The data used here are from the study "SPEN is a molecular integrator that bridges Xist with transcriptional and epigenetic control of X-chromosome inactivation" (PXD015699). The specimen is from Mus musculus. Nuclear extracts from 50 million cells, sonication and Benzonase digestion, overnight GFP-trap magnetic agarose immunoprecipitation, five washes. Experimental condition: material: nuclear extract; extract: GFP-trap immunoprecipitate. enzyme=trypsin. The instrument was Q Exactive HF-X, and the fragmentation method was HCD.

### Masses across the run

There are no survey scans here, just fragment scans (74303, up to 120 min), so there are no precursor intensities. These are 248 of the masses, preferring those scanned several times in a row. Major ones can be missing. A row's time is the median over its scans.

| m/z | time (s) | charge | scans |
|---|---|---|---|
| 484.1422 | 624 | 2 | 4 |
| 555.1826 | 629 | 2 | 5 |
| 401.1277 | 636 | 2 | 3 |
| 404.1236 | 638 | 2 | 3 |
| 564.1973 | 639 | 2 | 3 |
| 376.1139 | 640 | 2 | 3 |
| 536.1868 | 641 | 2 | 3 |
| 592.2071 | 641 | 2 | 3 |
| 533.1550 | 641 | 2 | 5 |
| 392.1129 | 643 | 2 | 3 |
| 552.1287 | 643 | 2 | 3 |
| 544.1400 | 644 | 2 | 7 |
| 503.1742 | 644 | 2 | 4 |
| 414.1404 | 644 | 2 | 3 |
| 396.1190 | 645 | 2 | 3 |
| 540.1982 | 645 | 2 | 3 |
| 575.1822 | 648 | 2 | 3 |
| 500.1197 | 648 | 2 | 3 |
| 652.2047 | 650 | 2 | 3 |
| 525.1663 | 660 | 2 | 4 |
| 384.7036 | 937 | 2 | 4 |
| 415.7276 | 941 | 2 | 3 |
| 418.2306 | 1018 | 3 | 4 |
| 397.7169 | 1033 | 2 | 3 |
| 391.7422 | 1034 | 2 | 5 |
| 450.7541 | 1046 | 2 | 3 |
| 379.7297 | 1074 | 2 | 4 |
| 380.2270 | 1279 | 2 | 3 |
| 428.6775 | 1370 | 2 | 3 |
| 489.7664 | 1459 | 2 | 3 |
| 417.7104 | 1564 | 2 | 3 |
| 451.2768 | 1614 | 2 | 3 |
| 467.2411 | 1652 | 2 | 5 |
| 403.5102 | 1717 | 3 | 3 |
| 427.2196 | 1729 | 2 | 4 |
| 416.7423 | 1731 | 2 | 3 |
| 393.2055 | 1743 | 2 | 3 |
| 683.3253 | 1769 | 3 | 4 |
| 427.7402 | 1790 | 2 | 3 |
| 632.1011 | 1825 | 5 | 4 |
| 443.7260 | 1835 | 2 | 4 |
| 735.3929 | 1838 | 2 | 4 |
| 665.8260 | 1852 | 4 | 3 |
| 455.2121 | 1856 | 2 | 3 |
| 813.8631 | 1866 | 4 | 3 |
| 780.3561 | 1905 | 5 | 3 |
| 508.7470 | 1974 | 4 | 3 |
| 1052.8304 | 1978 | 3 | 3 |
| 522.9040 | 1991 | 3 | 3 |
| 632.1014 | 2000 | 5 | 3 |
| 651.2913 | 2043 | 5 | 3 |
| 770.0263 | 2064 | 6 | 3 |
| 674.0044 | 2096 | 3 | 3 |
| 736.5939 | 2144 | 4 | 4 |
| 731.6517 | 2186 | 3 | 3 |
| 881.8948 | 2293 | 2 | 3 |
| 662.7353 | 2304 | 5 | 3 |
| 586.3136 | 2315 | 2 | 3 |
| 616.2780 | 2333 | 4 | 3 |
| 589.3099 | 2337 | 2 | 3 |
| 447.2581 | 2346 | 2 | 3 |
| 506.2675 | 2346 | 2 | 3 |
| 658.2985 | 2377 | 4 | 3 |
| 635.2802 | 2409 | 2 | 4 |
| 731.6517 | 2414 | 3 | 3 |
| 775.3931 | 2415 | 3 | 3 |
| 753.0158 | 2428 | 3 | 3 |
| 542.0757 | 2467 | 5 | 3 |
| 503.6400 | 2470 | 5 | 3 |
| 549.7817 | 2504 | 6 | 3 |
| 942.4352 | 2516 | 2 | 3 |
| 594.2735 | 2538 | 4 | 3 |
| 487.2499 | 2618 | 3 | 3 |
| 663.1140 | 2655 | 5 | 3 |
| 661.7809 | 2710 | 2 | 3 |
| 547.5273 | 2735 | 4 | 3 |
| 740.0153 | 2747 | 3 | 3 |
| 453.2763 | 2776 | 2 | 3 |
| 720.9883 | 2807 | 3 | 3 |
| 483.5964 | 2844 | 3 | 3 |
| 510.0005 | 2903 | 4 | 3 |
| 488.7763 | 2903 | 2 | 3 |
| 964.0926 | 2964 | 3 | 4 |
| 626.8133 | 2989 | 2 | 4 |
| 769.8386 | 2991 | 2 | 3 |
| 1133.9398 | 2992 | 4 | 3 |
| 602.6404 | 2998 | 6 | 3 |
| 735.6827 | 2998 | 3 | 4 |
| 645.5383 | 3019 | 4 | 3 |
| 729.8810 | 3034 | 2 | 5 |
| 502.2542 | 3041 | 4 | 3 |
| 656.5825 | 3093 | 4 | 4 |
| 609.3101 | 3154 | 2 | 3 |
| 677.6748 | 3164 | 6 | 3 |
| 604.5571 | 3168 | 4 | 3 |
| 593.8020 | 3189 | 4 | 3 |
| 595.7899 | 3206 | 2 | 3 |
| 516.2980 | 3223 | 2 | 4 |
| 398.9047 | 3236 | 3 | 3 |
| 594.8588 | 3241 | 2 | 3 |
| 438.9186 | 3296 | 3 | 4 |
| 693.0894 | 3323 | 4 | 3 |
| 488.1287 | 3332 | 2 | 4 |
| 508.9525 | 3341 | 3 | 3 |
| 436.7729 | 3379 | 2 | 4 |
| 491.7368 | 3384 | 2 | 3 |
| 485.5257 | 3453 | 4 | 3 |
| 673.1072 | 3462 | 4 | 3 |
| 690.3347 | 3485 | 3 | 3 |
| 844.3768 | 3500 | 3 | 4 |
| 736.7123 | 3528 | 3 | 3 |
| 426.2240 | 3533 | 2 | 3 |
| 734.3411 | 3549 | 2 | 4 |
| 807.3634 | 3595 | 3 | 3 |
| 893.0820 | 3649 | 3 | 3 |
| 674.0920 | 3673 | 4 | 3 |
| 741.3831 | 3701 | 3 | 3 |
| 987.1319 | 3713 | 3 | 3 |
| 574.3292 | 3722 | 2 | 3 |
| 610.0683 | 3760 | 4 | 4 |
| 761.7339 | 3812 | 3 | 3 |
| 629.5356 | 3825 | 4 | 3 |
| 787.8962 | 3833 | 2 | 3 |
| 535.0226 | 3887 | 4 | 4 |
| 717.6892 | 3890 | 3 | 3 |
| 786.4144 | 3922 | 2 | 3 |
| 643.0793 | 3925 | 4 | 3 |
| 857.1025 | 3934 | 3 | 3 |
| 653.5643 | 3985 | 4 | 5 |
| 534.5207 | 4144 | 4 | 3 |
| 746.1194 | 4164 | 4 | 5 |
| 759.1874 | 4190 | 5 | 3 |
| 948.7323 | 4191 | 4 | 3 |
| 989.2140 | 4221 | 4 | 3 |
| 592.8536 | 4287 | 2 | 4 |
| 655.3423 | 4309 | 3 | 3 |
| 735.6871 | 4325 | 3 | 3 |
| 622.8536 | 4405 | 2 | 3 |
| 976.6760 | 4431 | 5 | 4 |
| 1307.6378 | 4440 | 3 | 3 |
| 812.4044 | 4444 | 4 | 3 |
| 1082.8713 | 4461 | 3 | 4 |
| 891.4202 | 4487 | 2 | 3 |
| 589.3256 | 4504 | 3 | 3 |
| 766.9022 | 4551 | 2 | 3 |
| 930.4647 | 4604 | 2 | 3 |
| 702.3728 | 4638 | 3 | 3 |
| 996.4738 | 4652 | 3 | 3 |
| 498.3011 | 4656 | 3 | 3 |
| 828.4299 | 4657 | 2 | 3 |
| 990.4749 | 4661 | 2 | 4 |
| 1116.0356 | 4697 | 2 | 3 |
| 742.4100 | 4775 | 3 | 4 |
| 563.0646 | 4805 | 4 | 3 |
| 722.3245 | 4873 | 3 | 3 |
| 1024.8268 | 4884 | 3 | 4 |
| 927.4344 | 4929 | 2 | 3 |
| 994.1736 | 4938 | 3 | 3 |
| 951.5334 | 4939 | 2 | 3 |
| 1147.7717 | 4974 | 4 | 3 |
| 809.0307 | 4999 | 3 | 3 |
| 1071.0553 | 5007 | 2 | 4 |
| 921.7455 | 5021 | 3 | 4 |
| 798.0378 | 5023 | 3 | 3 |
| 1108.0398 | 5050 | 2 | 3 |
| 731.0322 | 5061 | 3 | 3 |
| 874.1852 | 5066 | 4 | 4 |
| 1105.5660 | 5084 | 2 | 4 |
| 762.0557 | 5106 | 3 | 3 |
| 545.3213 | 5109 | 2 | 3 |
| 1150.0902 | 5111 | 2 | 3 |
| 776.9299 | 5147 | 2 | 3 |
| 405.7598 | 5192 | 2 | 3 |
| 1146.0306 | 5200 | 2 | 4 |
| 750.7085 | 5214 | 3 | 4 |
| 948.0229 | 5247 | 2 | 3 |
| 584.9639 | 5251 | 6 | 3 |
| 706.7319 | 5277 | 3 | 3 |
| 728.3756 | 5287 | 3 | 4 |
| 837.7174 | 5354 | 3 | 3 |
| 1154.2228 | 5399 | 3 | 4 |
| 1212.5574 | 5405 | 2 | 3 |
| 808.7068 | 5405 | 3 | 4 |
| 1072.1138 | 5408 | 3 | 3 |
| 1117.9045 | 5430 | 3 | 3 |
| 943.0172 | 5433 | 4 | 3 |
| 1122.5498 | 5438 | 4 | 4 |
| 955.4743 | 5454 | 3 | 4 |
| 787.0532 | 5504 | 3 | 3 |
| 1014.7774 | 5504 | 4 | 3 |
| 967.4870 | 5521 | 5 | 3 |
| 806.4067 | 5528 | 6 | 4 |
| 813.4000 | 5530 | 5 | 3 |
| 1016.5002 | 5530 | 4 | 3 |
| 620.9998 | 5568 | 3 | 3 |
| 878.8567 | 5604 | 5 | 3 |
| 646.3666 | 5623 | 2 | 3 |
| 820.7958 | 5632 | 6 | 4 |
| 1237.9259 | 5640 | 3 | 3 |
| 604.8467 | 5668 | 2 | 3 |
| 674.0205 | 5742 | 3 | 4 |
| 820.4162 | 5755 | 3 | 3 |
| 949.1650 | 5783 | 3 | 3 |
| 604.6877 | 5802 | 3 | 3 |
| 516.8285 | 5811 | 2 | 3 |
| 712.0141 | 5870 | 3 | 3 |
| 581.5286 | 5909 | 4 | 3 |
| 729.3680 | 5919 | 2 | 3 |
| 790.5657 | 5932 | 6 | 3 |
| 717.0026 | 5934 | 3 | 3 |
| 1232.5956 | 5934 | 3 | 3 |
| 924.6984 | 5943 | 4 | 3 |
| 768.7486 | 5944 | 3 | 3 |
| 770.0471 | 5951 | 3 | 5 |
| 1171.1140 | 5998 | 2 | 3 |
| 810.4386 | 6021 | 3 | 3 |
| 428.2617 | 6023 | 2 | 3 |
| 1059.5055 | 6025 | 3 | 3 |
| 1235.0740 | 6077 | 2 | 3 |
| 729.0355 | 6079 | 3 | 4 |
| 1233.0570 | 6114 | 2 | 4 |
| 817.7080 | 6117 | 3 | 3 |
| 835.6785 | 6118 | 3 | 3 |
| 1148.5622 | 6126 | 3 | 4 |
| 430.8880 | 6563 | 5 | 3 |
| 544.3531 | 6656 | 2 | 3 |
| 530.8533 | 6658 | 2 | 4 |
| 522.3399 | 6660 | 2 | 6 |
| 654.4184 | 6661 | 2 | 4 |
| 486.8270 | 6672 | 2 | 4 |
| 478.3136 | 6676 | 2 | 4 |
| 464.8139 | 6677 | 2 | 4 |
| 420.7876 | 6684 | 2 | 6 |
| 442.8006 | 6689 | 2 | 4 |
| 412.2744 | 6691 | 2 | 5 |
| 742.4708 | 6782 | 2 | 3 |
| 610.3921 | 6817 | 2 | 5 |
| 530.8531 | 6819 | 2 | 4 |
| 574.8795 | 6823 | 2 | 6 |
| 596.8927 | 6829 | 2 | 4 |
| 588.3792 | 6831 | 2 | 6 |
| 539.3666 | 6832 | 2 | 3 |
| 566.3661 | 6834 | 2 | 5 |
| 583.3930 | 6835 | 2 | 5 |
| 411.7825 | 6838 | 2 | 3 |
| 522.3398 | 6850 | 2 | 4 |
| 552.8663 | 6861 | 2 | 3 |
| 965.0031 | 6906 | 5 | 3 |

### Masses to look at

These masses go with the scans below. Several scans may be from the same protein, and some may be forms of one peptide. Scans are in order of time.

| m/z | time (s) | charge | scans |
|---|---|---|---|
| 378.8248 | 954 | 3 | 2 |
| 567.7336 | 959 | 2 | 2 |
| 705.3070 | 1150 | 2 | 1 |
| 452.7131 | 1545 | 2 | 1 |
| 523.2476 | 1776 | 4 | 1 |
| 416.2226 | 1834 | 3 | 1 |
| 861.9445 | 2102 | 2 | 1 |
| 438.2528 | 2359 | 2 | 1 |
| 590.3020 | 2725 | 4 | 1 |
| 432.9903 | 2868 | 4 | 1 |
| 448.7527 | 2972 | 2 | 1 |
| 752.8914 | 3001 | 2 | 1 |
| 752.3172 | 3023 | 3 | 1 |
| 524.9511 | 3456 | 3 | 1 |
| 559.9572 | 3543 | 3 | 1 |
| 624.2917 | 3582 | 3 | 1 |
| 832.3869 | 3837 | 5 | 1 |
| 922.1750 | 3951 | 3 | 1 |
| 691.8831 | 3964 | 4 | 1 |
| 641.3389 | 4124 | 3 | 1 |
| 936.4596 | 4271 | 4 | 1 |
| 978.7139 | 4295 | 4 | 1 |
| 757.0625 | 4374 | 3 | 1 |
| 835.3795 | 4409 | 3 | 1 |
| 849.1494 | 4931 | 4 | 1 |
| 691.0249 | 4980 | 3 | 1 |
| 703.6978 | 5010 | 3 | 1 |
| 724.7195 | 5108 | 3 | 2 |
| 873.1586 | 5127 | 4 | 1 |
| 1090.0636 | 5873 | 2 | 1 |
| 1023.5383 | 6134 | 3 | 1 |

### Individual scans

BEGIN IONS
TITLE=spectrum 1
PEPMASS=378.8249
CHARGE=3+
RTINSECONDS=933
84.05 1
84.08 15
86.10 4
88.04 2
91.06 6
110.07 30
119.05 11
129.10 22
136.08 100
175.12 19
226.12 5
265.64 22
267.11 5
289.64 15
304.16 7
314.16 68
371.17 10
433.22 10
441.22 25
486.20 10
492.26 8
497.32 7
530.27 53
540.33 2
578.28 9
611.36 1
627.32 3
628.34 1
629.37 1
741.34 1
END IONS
Putative peptide: YDDYHHER (prob. 99%)
Source protein: Splicing factor 1 (Sf1, F6SRV1)
Assignments: {"84.05": "E-18 immonium", "88.04": "D immonium", "110.07": "H immonium", "136.08": "Y immonium", "175.12": "y1", "267.11": "internal-HE", "289.64": "y4^2", "304.16": "y2", "371.17": "y5^2", "441.22": "y3", "486.20": "y7^2", "578.28": "y4", "741.34": "y5"}

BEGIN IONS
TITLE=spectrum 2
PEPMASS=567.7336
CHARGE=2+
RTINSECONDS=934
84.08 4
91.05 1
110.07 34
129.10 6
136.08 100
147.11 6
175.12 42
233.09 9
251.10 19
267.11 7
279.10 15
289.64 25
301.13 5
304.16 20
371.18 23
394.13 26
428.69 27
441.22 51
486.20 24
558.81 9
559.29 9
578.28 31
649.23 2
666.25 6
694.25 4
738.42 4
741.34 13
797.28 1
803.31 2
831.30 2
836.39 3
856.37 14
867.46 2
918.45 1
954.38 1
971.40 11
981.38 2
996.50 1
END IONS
Same neutral mass as scan 1, in a different charge state and at about the same time. Recurring here: that scan's y1, y2, y3, y4, y4^2, y5, y5^2 and y7^2.
Putative peptide: YDDYHHER (prob. 99%)
Source protein: Splicing factor 1 (Sf1, F6SRV1)
Assignments: {"110.07": "H immonium", "136.08": "Y immonium", "175.12": "y1", "251.10": "a2", "267.11": "internal-HE", "279.10": "b2", "289.64": "y4^2", "301.13": "internal-YH", "304.16": "y2", "371.18": "y5^2", "394.13": "b3", "428.69": "y6^2", "441.22": "y3", "486.20": "y7^2", "578.28": "y4", "666.25": "a5", "694.25": "b5", "741.34": "y5", "831.30": "b6", "856.37": "y6", "954.38": "y7-17", "971.40": "y7"}

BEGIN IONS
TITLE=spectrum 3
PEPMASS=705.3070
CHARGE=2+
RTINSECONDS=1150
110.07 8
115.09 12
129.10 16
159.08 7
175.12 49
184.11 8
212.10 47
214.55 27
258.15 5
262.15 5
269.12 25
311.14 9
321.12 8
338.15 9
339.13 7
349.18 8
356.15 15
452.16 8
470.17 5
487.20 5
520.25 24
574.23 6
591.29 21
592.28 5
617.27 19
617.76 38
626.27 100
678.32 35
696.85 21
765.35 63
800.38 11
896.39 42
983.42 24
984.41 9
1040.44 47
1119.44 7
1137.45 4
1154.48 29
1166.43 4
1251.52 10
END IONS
Putative peptide: ASPNGSMSSAGNSSR (prob. 99%)
Source protein: BTB/POZ domain-containing protein 10 (Btbd10, Q80X66)
Assignments: {"159.08": "b2", "175.12": "y1", "184.11": "internal-PN-28", "212.10": "internal-PN", "262.15": "y2", "269.12": "internal-PNG", "349.18": "y3", "356.15": "internal-SPNG", "487.20": "internal-PNGSM", "520.25": "y5", "591.29": "y6", "617.27": "y13-18^2", "617.76": "y13-17^2", "626.27": "y13^2", "678.32": "y7", "765.35": "y8", "896.39": "y9", "983.42": "y10", "1040.44": "y11", "1137.45": "y12-17", "1154.48": "y12"}

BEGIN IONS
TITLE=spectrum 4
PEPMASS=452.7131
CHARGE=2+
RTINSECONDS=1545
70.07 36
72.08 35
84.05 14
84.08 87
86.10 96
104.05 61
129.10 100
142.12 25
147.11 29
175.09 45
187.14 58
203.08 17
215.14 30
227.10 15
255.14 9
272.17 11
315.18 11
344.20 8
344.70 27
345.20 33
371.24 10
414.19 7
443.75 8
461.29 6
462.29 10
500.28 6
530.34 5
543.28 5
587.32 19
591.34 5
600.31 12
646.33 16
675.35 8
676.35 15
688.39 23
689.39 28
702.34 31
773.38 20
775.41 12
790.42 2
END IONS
Putative peptide: MADSEVPR (prob. 99%)
Source protein: Symplekin (Sympk, Q80X82)
Assignments: {"70.07": "P immonium", "72.08": "V immonium", "84.05": "E-18 immonium", "104.05": "M immonium", "175.09": "a2", "203.08": "b2", "255.14": "y2-17", "272.17": "y2", "371.24": "y3", "500.28": "y4", "587.32": "y5", "702.34": "y6", "773.38": "y7"}

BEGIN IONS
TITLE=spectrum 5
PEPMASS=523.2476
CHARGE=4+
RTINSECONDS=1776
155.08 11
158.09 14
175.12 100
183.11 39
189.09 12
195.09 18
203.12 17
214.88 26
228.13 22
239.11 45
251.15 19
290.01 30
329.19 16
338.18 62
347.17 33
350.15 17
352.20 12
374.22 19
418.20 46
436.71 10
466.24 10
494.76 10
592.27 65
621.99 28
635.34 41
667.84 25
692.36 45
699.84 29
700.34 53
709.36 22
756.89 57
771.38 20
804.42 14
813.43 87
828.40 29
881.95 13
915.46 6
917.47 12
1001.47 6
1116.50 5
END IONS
Putative peptide: QVDESSTKVDEYGAKDYR (prob. 90%)
Source protein: General transcription and DNA repair factor IIH helicase/translocase subunit XPB (Ercc3, P49135)
Assignments: {"158.09": "y1-17", "175.12": "y1", "228.13": "b2", "338.18": "y2", "436.71": "y7^2", "709.36": "y6", "1001.47": "y8", "1116.50": "y9"}

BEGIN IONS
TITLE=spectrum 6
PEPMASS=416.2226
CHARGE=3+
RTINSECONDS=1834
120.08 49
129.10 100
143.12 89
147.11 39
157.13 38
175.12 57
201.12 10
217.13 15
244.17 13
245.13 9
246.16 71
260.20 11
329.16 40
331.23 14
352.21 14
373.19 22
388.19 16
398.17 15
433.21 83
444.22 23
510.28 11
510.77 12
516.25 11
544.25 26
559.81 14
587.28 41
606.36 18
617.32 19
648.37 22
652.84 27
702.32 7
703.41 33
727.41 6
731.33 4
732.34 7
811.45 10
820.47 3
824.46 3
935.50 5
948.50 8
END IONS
Putative peptide: RGDSQPFQALK (prob. 99%)
Source protein: WW domain-containing adapter protein with coiled-coil (Wac, Q924H7)
Assignments: {"120.08": "F immonium", "129.10": "y1-18", "147.11": "y1", "260.20": "y2", "329.16": "b3", "331.23": "y3", "352.21": "y6^2", "373.19": "internal-QPF", "398.17": "b4-18", "444.22": "internal-PFQA", "516.25": "a5", "544.25": "b5", "606.36": "y5", "703.41": "y6"}

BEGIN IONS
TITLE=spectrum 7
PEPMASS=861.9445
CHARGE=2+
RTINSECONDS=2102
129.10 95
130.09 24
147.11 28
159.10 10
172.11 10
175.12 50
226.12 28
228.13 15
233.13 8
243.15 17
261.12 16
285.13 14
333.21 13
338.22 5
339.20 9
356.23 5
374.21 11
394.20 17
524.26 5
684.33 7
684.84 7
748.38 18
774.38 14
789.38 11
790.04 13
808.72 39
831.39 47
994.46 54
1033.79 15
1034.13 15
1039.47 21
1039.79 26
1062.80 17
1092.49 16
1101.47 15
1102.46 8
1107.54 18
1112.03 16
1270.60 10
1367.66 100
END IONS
Putative peptide: LNKPYIYGPTSQGER (prob. 99%)
Source protein: General transcription and DNA repair factor IIH helicase/translocase subunit XPB (Ercc3, P49135)
Assignments: {"175.12": "y1", "228.13": "b2", "233.13": "internal-PY-28", "243.15": "internal-NK", "261.12": "internal-PY", "338.22": "b3-18", "339.20": "b3-17", "356.23": "b3", "374.21": "internal-PYI", "748.38": "y13^2", "774.38": "y7", "831.39": "y8", "994.46": "y9", "1107.54": "y10", "1270.60": "y11", "1367.66": "y12"}

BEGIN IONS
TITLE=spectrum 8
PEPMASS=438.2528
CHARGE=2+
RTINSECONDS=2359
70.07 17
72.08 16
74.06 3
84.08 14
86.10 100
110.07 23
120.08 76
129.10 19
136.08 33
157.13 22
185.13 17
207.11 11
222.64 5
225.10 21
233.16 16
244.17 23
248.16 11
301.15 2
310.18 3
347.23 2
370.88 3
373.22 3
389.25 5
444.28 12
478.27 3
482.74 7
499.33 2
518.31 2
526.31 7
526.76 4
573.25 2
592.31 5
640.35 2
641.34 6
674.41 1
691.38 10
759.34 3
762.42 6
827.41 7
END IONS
Putative peptide: LAVNSFPK (prob. 99%)
Source protein: WW domain-containing adapter protein with coiled-coil (Wac, Q924H7)
Assignments: {"70.07": "P immonium", "72.08": "V immonium", "84.08": "K-17 immonium", "86.10": "L/I immonium", "120.08": "F immonium", "129.10": "y1-18", "157.13": "a2", "185.13": "b2", "244.17": "y2", "301.15": "internal-VNS", "478.27": "y4", "592.31": "y5", "691.38": "y6", "762.42": "y7"}
Probably mixed in: FLSHWDHITR/3 at m/z 437.89, with y3 389.25, y4 526.31, y5 641.34, y6 827.41

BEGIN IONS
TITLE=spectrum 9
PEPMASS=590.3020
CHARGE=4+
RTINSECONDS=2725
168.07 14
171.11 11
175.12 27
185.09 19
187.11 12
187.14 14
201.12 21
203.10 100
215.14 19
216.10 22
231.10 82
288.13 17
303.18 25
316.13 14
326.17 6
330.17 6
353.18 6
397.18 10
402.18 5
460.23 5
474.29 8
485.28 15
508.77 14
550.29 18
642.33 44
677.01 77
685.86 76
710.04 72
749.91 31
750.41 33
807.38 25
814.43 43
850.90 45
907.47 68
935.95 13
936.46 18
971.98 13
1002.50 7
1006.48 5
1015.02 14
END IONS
Putative peptide: TEVSQWEKPKEWLEREQR (prob. 99%)
Source protein: WW domain-containing adapter protein with coiled-coil (Wac, Q924H7)
Assignments: {"175.12": "y1", "187.11": "internal-VS", "203.10": "a2", "216.10": "internal-SQ", "231.10": "b2", "288.13": "internal-WE-28", "303.18": "y2", "316.13": "internal-WE", "330.17": "b3", "402.18": "internal-SQW", "508.77": "y7^2", "677.01": "y15^3", "685.86": "y10^2", "710.04": "y16^3", "749.91": "y11^2", "750.41": "y11^2 isotope", "814.43": "y12^2", "907.47": "y13^2", "1015.02": "y15^2"}

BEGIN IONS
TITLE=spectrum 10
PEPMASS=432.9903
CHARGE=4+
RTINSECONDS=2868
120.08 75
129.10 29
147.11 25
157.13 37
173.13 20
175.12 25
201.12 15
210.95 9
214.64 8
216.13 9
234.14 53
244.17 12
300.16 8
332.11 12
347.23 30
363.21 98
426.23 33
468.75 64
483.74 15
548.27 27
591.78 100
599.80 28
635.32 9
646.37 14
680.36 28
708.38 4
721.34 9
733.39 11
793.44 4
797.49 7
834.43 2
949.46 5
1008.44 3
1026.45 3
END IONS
Putative peptide: RSLRPDPNFDALISK (prob. 99%)
Source protein: E3 ubiquitin-protein ligase RING2 (Rnf2, Q9CQJ4) (or a close relative)
Assignments: {"120.08": "F immonium", "129.10": "y1-18", "147.11": "y1", "173.13": "internal-SL-28", "201.12": "internal-SL", "216.13": "y2-18", "234.14": "y2", "300.16": "internal-DAL", "347.23": "y3", "363.21": "b6^2", "468.75": "b8^2", "599.80": "b10^2", "635.32": "b11^2", "646.37": "y6", "708.38": "b6-17", "793.44": "y7"}

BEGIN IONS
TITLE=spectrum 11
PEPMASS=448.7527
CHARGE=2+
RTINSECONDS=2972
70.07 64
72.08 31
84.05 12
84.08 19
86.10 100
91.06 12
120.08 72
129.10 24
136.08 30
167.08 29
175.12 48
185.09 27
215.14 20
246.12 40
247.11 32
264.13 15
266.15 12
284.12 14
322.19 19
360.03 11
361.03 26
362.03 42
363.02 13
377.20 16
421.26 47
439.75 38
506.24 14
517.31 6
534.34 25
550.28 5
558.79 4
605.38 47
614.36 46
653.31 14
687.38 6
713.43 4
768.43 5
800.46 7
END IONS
Putative peptide: QYAIVFR (prob. 99%)
Source protein: Nuclear factor NF-kappa-B p100 subunit (Nfkb2, Q9WTK5)
Assignments: {"72.08": "V immonium", "84.05": "Q-17 immonium", "86.10": "L/I immonium", "120.08": "F immonium", "136.08": "Y immonium", "175.12": "y1", "264.13": "a2", "322.19": "y2", "421.26": "y3", "439.75": "precursor-18^2", "517.31": "y4-17", "534.34": "y4", "605.38": "y5", "768.43": "y6"}

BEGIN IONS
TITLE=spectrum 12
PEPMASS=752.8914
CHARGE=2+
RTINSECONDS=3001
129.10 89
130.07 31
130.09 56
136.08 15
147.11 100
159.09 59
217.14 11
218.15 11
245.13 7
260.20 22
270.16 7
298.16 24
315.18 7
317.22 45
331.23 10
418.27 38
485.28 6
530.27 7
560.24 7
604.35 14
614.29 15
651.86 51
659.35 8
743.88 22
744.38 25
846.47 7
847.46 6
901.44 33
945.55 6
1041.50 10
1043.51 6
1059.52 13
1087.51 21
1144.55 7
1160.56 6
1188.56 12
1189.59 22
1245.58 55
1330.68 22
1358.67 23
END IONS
Putative peptide: SDNSRVELWTGIK (prob. 99%)
Source protein: Selenoprotein H (Selenoh, Q3UQA7)
Assignments: {"129.10": "y1-18", "130.09": "y1-17", "147.11": "y1", "159.09": "W immonium", "260.20": "y2", "317.22": "y3", "418.27": "y4", "560.24": "b5", "604.35": "y5", "614.29": "b11-18^2", "651.86": "y11^2", "743.88": "precursor-18^2", "744.38": "precursor-17^2", "846.47": "y7", "901.44": "b8", "1059.52": "a9", "1087.51": "b9", "1188.56": "b10", "1245.58": "b11", "1330.68": "a12", "1358.67": "b12"}

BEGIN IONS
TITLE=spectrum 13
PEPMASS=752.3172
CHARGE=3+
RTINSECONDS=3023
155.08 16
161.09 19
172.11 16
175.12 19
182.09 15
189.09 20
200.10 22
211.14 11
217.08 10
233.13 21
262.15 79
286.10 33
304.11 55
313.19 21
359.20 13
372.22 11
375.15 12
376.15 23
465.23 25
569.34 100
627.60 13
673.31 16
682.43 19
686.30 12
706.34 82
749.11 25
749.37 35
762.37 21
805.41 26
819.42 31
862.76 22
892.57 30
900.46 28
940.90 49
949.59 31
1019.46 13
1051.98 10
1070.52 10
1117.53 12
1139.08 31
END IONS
Putative peptide: TSDAPYDSADDWSEHISSSGK (prob. 90%)
Source protein: WW domain-containing adapter protein with coiled-coil (Wac, Q924H7)
Assignments: {"161.09": "a2", "189.09": "b2", "286.10": "b3-18", "304.11": "b3", "375.15": "b4", "376.15": "internal-PYD", "465.23": "y5", "940.90": "y17^2", "1117.53": "y10"}

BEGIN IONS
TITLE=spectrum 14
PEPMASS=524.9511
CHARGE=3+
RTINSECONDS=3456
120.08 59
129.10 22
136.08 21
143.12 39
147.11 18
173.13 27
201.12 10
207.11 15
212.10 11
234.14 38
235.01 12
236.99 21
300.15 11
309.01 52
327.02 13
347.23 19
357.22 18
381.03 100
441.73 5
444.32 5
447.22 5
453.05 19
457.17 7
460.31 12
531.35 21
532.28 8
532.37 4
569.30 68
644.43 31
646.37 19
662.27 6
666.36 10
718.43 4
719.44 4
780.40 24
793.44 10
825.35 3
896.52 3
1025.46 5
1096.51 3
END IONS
Compared with scan 10, the neutral mass is about 156.10 Da lighter. The peaks in common include scan 10's y1, y2, y3, y6 and y7.
Putative peptide: SLRPDPNFDALISK (prob. 99%)
Source protein: E3 ubiquitin-protein ligase RING2 (Rnf2, Q9CQJ4) (or a close relative)
Assignments: {"120.08": "F immonium", "129.10": "y1-18", "147.11": "y1", "173.13": "a2", "201.12": "b2", "212.10": "internal-PN", "234.14": "y2", "300.15": "internal-DAL", "347.23": "y3", "357.22": "b3", "447.22": "internal-FDAL", "460.31": "y4", "531.35": "y5", "569.30": "b5", "646.37": "y6", "666.36": "b6", "780.40": "b7", "793.44": "y7", "1025.46": "b9-17", "1096.51": "b10-17"}

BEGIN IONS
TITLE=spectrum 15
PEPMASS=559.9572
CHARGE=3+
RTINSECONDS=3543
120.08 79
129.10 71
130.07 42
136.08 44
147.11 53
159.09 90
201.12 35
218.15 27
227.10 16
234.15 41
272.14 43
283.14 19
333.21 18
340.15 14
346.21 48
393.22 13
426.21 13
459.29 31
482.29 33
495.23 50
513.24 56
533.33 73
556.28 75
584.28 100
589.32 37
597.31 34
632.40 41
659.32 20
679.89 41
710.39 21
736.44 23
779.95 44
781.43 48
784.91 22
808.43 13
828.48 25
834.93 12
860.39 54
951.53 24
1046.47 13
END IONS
Putative peptide: QDLGSPEGIALDHLGR (prob. 90%) or LREMESNWVSLVSK (prob. 5%)
Another sequence also explains some of the peaks.
Source protein: Nidogen-1 (Nid1, P10493)
Assignments (top candidate): {"340.15": "b3-17", "482.29": "y4", "589.32": "y11^2", "597.31": "y5", "710.39": "y6", "781.43": "y7", "951.53": "y9"}
Probably mixed in: RDPGSAPSLGDRVPYVIIGAAK/4 at m/z 560.56, with y1 147.11, y2 218.15, b2 272.14, y4 346.21, b4 426.21, y5 459.29, b5 513.24, b6 584.28

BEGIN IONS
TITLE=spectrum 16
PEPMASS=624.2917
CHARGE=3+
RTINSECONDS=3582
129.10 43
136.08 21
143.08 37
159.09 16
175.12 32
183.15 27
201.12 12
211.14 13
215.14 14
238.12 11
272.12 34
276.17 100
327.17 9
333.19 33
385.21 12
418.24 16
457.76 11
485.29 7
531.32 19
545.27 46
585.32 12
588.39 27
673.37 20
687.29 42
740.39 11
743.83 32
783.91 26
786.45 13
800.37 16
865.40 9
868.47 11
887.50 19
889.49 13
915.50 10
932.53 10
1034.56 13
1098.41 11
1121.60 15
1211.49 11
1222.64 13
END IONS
Putative peptide: AAELLM[Oxidation]SCFRVCASD[Dehydrated]TR (prob. 15%) or AAELLM[Oxidation]SCFRVCAS[Dehydrated]DTR (prob. 15%) or AAELLM[Oxidation]S[Dehydrated]CFRVCASDTR (prob. 10%)
Localization is not certain.
Source protein: PCI domain-containing protein 2 (Pcid2, Q8BFV2), if the peptide is right
Assignments (top candidate): {"143.08": "b2", "175.12": "y1", "272.12": "b3", "276.17": "y2", "385.21": "b4", "687.29": "y12^2", "743.83": "y13^2", "800.37": "y14^2"}

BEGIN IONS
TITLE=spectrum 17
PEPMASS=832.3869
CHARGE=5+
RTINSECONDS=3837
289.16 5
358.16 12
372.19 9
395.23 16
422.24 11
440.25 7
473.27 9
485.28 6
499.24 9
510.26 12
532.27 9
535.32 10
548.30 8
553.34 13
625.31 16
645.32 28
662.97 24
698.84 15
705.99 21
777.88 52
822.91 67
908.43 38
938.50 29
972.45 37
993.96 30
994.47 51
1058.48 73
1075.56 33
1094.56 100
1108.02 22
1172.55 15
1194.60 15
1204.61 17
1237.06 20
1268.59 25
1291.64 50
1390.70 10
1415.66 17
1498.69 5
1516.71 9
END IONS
Putative peptide: unassigned

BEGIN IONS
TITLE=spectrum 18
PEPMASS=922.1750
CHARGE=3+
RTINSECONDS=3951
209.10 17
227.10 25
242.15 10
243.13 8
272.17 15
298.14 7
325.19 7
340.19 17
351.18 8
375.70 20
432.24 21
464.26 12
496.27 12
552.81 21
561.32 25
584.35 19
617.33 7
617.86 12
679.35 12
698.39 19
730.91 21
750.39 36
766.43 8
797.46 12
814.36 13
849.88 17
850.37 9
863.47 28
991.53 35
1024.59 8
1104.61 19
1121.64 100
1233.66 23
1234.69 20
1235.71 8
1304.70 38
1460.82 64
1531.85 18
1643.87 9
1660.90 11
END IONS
Putative peptide: HAAALSQALQLEAPELPVQVNPSKPR (prob. 99%)
Source protein: Selenoprotein H (Selenoh, Q3UQA7)
Assignments: {"209.10": "b2", "227.10": "internal-PE", "242.15": "internal-LQ", "243.13": "internal-LE", "272.17": "y2", "298.14": "internal-EAP", "325.19": "internal-PVQ", "340.19": "internal-PEL", "351.18": "b4", "375.70": "b8^2", "432.24": "b9^2", "464.26": "b5", "496.27": "b10^2", "552.81": "b11^2", "561.32": "y10^2", "584.35": "y5", "617.33": "b12^2", "617.86": "y11^2", "679.35": "b7", "698.39": "y6", "730.91": "y13^2", "750.39": "b8", "766.43": "y14^2", "797.46": "y7", "863.47": "b9", "991.53": "b10", "1024.59": "y9", "1104.61": "b11", "1121.64": "y10", "1233.66": "b12", "1234.69": "y23-17^2", "1304.70": "b13", "1460.82": "y13", "1531.85": "y14", "1643.87": "b16", "1660.90": "y15"}

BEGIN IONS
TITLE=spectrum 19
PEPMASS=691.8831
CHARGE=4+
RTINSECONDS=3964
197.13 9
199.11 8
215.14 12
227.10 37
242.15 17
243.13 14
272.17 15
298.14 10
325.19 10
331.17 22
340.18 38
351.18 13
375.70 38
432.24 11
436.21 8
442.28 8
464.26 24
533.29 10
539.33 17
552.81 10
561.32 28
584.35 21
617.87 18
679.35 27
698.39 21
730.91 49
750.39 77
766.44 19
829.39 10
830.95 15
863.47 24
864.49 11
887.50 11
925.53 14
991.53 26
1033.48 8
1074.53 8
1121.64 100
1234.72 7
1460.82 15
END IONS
Same neutral mass as scan 18, in a different charge state and at about the same time. Recurring here: that scan's y5, y6, y10, y10^2, y11^2, y13, y13^2 and y14^2.
Putative peptide: HAAALSQALQLEAPELPVQVNPSKPR (prob. 99%)
Source protein: Selenoprotein H (Selenoh, Q3UQA7)
Assignments: {"197.13": "internal-PV", "199.11": "internal-PE-28", "215.14": "internal-LE-28", "227.10": "internal-PE", "242.15": "internal-LQ", "243.13": "internal-LE", "272.17": "y2", "298.14": "internal-EAP", "325.19": "internal-PVQ", "331.17": "b7-18^2", "340.18": "internal-PEL", "351.18": "b4", "375.70": "b8^2", "432.24": "b9^2", "464.26": "b5", "533.29": "b6-18", "552.81": "b11^2", "561.32": "y10^2", "584.35": "y5", "617.87": "y11^2", "679.35": "b7", "698.39": "y6", "730.91": "y13^2", "750.39": "b8", "766.44": "y14^2", "830.95": "y15^2", "863.47": "b9", "887.50": "y16^2", "991.53": "b10", "1121.64": "y10", "1234.72": "y11", "1460.82": "y13"}

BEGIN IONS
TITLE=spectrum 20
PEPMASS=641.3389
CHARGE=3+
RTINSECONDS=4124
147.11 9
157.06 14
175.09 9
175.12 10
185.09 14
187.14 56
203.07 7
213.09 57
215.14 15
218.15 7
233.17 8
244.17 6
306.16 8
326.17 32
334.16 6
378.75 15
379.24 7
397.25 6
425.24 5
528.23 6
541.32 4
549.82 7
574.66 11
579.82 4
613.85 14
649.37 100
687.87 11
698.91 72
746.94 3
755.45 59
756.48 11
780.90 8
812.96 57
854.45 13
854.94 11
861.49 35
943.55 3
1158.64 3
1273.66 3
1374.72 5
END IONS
Putative peptide: TIFWTDSQLDRIEVAK (prob. 99%)
Source protein: Nidogen-1 (Nid1, P10493)
Assignments: {"147.11": "y1", "187.14": "a2", "215.14": "b2", "218.15": "y2", "579.82": "y10^2", "687.87": "y12^2", "780.90": "y13^2", "943.55": "y8", "1158.64": "y10", "1273.66": "y11", "1374.72": "y12"}

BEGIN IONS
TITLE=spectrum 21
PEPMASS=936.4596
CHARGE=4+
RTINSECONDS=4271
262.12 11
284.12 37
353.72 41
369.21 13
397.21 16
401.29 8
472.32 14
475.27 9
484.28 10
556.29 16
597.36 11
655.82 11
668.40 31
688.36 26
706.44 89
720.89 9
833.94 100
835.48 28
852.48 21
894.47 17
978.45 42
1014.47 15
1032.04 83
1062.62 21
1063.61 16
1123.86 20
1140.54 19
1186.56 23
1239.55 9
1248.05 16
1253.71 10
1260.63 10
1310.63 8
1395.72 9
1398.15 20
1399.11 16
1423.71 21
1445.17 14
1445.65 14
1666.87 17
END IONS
Putative peptide: ALAVELLDKVSNPDNHAPYSEGDEDDLEPHAIIR (prob. 90%)
Source protein: Mitogen-activated protein kinase kinase kinase kinase 5 (Map4k5, Q8BPM2)
Assignments: {"353.72": "y6^2", "401.29": "y3", "472.32": "y4", "484.28": "b5", "597.36": "b6", "706.44": "y6", "835.48": "y7", "894.47": "b17^2", "978.45": "y17^2", "1253.71": "b12", "1398.15": "b26^2"}

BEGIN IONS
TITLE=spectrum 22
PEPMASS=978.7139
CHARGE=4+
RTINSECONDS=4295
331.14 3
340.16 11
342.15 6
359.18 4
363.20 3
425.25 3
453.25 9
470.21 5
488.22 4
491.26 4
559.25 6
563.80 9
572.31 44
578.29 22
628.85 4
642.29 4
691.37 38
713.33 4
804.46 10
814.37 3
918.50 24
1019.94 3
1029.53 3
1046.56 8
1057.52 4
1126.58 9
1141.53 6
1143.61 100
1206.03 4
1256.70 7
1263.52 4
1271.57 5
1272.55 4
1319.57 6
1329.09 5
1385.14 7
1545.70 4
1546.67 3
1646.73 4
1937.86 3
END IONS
Putative peptide: EVMQATATSGFTSGMEDKHSSDASSLLPQNILSQTSR (prob. 90%)
Source protein: WW domain-containing adapter protein with coiled-coil (Wac, Q924H7)
Assignments: {"331.14": "internal-MQA", "340.16": "internal-PQN", "342.15": "b3-18", "359.18": "internal-VMQ", "363.20": "y3", "453.25": "internal-LPQN", "470.21": "b4-18", "488.22": "b4", "491.26": "y4", "559.25": "b5", "563.80": "y10-17^2", "572.31": "y10^2", "578.29": "y5", "628.85": "y11^2", "642.29": "b6-18", "691.37": "y6", "713.33": "b7-18", "804.46": "y7", "814.37": "b8-18", "918.50": "y8", "1029.53": "y9-17", "1046.56": "y9", "1126.58": "y10-17", "1143.61": "y10", "1256.70": "y11", "1263.52": "b25-17^2", "1319.57": "b26-18^2", "1545.70": "b30-18^2"}

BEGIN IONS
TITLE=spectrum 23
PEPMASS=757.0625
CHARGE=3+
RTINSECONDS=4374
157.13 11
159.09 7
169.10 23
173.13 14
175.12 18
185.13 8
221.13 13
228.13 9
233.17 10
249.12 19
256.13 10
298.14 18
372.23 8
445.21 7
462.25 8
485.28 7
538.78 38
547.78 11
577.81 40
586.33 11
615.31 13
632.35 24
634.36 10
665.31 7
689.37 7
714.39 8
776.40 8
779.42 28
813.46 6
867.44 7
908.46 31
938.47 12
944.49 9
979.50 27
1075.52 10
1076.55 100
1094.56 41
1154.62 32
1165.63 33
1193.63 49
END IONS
Putative peptide: AGGPGLERAEVGVPAEFGIWTR (prob. 90%)
Source protein: Filamin-A (Flna, Q8BTM8)
Assignments: {"159.09": "W immonium", "169.10": "internal-PA", "175.12": "y1", "298.14": "internal-PAE", "462.25": "y3", "538.78": "y9^2", "547.78": "b12^2", "615.31": "internal-PAEFGI", "632.35": "y5", "779.42": "y6", "908.46": "y7", "938.47": "b10", "979.50": "y8", "1076.55": "y9", "1094.56": "b12", "1165.63": "a13", "1193.63": "b13"}

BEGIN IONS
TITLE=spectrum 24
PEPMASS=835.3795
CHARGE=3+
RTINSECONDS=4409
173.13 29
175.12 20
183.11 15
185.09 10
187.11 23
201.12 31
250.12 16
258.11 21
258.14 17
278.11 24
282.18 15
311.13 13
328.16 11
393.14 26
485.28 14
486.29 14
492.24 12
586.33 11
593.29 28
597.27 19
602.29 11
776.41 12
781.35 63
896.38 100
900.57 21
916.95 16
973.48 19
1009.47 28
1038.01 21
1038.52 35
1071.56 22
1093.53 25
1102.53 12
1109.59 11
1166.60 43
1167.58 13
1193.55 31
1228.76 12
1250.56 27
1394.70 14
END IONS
Putative peptide: SVASQFFTQEEGPSIDGMTTSER (prob. 90%)
Source protein: Symplekin (Sympk, Q80X82)
Assignments: {"173.13": "internal-SI-28", "175.12": "y1", "183.11": "internal-SI-18", "185.09": "internal-PS", "187.11": "b2", "201.12": "internal-SI", "258.11": "internal-QE", "258.14": "b3", "492.24": "y4", "593.29": "y5", "597.27": "y11^2", "602.29": "b6-18", "781.35": "y7", "896.38": "y8", "1009.47": "y9", "1193.55": "y11", "1250.56": "y12"}

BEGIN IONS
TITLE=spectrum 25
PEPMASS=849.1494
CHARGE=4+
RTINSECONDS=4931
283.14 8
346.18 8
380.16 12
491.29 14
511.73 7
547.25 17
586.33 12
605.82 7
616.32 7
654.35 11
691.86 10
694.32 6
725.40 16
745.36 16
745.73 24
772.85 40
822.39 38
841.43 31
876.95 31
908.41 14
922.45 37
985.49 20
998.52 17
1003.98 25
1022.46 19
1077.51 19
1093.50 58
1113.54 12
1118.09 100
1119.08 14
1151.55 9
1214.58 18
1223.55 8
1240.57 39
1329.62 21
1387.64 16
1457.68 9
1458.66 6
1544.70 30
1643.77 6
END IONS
Putative peptide: KGMVAEEYNAFFYSLVSQDTQEMAYSTKR (prob. 99%)
Source protein: General transcription and DNA repair factor IIH helicase/translocase subunit XPB (Ercc3, P49135)
Assignments: {"491.29": "y4", "511.73": "b9^2", "547.25": "b10^2", "616.32": "b6", "654.35": "y5", "694.32": "b12^2", "725.40": "y6", "745.36": "b7", "772.85": "y13^2", "822.39": "y14^2", "908.41": "b8", "922.45": "y16^2", "985.49": "y8", "1003.98": "y17^2", "1022.46": "b9", "1077.51": "y18^2", "1093.50": "b10", "1113.54": "y9", "1214.58": "y10", "1223.55": "b11-17", "1240.57": "b11", "1329.62": "y11", "1387.64": "b12", "1457.68": "y12", "1544.70": "y13", "1643.77": "y14"}

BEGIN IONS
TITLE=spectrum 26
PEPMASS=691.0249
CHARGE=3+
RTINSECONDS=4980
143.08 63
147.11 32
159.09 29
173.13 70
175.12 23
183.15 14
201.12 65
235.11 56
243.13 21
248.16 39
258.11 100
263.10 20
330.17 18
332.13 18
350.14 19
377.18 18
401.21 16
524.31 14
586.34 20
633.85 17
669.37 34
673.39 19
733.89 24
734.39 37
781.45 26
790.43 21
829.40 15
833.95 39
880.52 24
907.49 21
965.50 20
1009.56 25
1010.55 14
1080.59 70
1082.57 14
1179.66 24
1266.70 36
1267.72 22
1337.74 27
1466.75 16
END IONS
Putative peptide: AADFSLEASVAEVKEYITK (prob. 99%)
Source protein: Kinetochore-associated protein DSN1 homolog (Dsn1, Q9CYC5)
Assignments: {"143.08": "b2", "147.11": "y1", "173.13": "internal-SL-28", "201.12": "internal-SL", "235.11": "internal-FS", "243.13": "internal-LE", "248.16": "y2", "258.11": "b3", "263.10": "internal-DF", "332.13": "internal-DFS-18", "350.14": "internal-DFS", "401.21": "internal-SLEA", "524.31": "y4", "633.85": "y11^2", "669.37": "y12^2", "733.89": "y13^2", "734.39": "y13^2 isotope", "781.45": "y6", "790.43": "y14^2", "833.95": "y15^2", "880.52": "y7", "907.49": "y16^2", "1009.56": "y8", "1080.59": "y9", "1179.66": "y10", "1266.70": "y11", "1337.74": "y12"}

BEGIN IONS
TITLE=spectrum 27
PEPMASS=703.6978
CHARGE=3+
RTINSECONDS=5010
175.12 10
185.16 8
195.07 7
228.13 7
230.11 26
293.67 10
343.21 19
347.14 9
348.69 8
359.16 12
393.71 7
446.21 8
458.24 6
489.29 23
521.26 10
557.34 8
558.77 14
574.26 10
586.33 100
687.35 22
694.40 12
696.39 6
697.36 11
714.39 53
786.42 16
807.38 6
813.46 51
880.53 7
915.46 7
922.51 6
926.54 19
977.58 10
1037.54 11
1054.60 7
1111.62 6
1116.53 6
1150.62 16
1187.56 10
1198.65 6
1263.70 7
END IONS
Putative peptide: TQEWGLMILDEVHTIPAR (prob. 99%)
Source protein: General transcription and DNA repair factor IIH helicase/translocase subunit XPB (Ercc3, P49135)
Assignments: {"175.12": "y1", "230.11": "b2", "343.21": "y3", "359.16": "b3", "557.34": "y5", "694.40": "y6", "922.51": "y8", "1037.54": "y9", "1150.62": "y10", "1263.70": "y11"}

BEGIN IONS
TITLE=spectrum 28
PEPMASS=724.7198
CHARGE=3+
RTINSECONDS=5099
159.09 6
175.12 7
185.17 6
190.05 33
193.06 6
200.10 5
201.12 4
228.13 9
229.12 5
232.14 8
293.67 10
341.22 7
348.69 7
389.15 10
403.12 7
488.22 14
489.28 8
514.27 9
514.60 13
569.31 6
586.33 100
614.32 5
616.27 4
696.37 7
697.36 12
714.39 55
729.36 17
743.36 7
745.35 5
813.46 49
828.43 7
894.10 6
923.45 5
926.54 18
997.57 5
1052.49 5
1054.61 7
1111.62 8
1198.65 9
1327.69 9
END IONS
Putative peptide: none found

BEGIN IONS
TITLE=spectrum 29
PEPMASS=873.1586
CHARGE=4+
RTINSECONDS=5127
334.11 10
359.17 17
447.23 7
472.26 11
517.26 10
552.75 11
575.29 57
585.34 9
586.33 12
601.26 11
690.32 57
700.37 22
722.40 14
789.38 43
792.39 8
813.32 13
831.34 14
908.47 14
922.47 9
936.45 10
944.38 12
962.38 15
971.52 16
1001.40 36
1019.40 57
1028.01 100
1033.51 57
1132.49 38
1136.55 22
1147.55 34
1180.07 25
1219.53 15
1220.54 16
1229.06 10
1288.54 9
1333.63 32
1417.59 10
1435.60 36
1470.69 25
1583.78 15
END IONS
Putative peptide: ETEARDEMGLSSEPNFILHWNPFVDGANTGR (prob. 99%)
Source protein: Mitogen-activated protein kinase kinase kinase kinase 5 (Map4k5, Q8BPM2)
Assignments: {"359.17": "internal-PNF", "447.23": "y4", "517.26": "y10^2", "575.29": "y6", "585.34": "internal-PNFIL", "601.26": "b11-18^2", "690.32": "y7", "722.40": "internal-PNFILH", "789.38": "y8", "792.39": "y14^2", "831.34": "b7", "922.47": "y16^2", "936.45": "y9", "944.38": "b8-18", "962.38": "b8", "1001.40": "b9-18", "1019.40": "b9", "1028.01": "y18^2", "1033.51": "y10", "1132.49": "b10", "1147.55": "y11", "1219.53": "b11", "1220.54": "b21-17^2", "1229.06": "b21^2", "1288.54": "b12-18", "1333.63": "y12", "1417.59": "b13-18", "1435.60": "b13", "1470.69": "y13", "1583.78": "y14"}

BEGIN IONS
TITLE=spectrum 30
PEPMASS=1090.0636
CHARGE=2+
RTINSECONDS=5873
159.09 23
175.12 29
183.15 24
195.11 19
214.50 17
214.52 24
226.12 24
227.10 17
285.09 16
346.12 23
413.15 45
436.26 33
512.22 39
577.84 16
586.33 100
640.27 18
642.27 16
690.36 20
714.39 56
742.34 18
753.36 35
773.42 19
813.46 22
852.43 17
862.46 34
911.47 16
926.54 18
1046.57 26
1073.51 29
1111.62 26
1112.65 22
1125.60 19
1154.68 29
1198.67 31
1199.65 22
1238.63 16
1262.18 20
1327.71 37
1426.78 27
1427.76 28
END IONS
Putative peptide: no confident match

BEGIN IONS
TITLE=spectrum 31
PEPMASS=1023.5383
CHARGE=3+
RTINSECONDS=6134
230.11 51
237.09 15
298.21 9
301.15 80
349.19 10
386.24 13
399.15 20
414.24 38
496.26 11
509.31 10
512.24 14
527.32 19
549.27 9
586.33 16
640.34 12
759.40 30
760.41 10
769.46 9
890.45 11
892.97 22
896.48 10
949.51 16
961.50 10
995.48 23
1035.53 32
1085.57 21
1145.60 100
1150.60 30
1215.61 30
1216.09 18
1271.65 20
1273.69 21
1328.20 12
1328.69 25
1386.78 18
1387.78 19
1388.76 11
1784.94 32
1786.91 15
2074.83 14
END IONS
Putative peptide: TQAILLEMVGDLPDADIKPPENVLFVCK (prob. 90%)
Source protein: Peptidyl-prolyl cis-trans isomerase-like 4 (Ppil4, Q9CXG3)
Assignments: {"230.11": "b2", "298.21": "internal-AIL", "301.15": "b3", "349.19": "y3", "386.24": "a4", "399.15": "internal-PDAD", "414.24": "b4", "496.26": "y4", "509.31": "b5-18", "512.24": "internal-PDADI", "527.32": "b5", "892.97": "y16^2", "949.51": "y17^2", "1035.53": "y19^2", "1145.60": "y10", "1150.60": "y21^2", "1271.65": "y23^2", "1273.69": "y11", "1328.20": "y24^2", "1386.78": "y12", "1387.78": "y12 isotope", "1784.94": "y16"}

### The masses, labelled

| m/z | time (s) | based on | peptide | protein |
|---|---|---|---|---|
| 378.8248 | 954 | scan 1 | YDDYHHER | Sf1 |
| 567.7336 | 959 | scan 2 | YDDYHHER | Sf1 |
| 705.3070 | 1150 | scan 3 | ASPNGSMSSAGNSSR | Btbd10 |
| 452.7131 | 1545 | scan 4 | MADSEVPR | Sympk |
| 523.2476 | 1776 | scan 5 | QVDESSTKVDEYGAKDYR | Ercc3 |
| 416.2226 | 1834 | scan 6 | RGDSQPFQALK | Wac |
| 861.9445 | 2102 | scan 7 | LNKPYIYGPTSQGER | Ercc3 |
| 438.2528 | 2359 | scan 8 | LAVNSFPK | Wac |
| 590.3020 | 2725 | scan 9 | TEVSQWEKPKEWLEREQR | Wac |
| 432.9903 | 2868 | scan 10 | RSLRPDPNFDALISK | Rnf2 (or a close relative) |
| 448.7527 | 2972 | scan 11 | QYAIVFR | Nfkb2 |
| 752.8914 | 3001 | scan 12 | SDNSRVELWTGIK | Selenoh |
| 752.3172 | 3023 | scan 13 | TSDAPYDSADDWSEHISSSGK | Wac |
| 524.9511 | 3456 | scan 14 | SLRPDPNFDALISK | Rnf2 (or a close relative) |
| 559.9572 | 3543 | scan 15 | QDLGSPEGIALDHLGR | Nid1 |
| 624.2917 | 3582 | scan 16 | AAELLM[Oxidation]SCFRVCASD[Dehydrated]TR (only a guess) | Pcid2, if the peptide is right |
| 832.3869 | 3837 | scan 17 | unknown | - |
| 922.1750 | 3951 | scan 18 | HAAALSQALQLEAPELPVQVNPSKPR | Selenoh |
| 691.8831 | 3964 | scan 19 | HAAALSQALQLEAPELPVQVNPSKPR | Selenoh |
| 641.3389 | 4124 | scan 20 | TIFWTDSQLDRIEVAK | Nid1 |
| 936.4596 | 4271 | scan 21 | ALAVELLDKVSNPDNHAPYSEGDEDDLEPHAIIR | Map4k5 |
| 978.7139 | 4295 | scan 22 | EVMQATATSGFTSGMEDKHSSDASSLLPQNILSQTSR | Wac |
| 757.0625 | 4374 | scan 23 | AGGPGLERAEVGVPAEFGIWTR | Flna |
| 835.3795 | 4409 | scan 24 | SVASQFFTQEEGPSIDGMTTSER | Sympk |
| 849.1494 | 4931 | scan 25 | KGMVAEEYNAFFYSLVSQDTQEMAYSTKR | Ercc3 |
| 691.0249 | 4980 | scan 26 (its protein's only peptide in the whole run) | AADFSLEASVAEVKEYITK | Dsn1 (rests on one peptide) |
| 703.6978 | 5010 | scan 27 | TQEWGLMILDEVHTIPAR | Ercc3 |
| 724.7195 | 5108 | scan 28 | unknown | - |
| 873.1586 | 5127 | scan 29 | ETEARDEMGLSSEPNFILHWNPFVDGANTGR | Map4k5 |
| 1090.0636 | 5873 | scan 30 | unknown | - |
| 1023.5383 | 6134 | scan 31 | TQAILLEMVGDLPDADIKPPENVLFVCK | Ppil4 |

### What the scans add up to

- Scans 4 and 24: 2 peptides of Symplekin (Sympk, Q80X82). These scans cover residues 13-35 and 198-205 of its 1288 residues.
- Scans 5, 7, 25 and 27: 4 peptides of General transcription and DNA repair factor IIH helicase/translocase subunit XPB (Ercc3, P49135). These scans cover residues 45-62, 433-450, 576-590 and 649-677 of its 783 residues.
- Scans 6, 8, 9, 13 and 22: 5 peptides of WW domain-containing adapter protein with coiled-coil (Wac, Q924H7). These scans cover residues 19-29, 124-144, 152-169, 176-183 and 190-226 of its 646 residues.
- Scans 10 and 14: 2 peptides of E3 ubiquitin-protein ligase RING2 (Rnf2, Q9CQJ4). These scans cover residues 98-112 of its 336 residues. Each could also come from a close relative.
- Scans 12, 18 and 19: 2 peptides of Selenoprotein H (Selenoh, Q3UQA7). These scans cover residues 44-69 and 80-92 of its 116 residues.
- Scans 15 and 20: 2 peptides of Nidogen-1 (Nid1, P10493). These scans cover residues 1016-1047 of its 1245 residues.
- Scans 21 and 29: 2 peptides of Mitogen-activated protein kinase kinase kinase kinase 5 (Map4k5, Q8BPM2). These scans cover residues 285-318 and 351-381 of its 847 residues.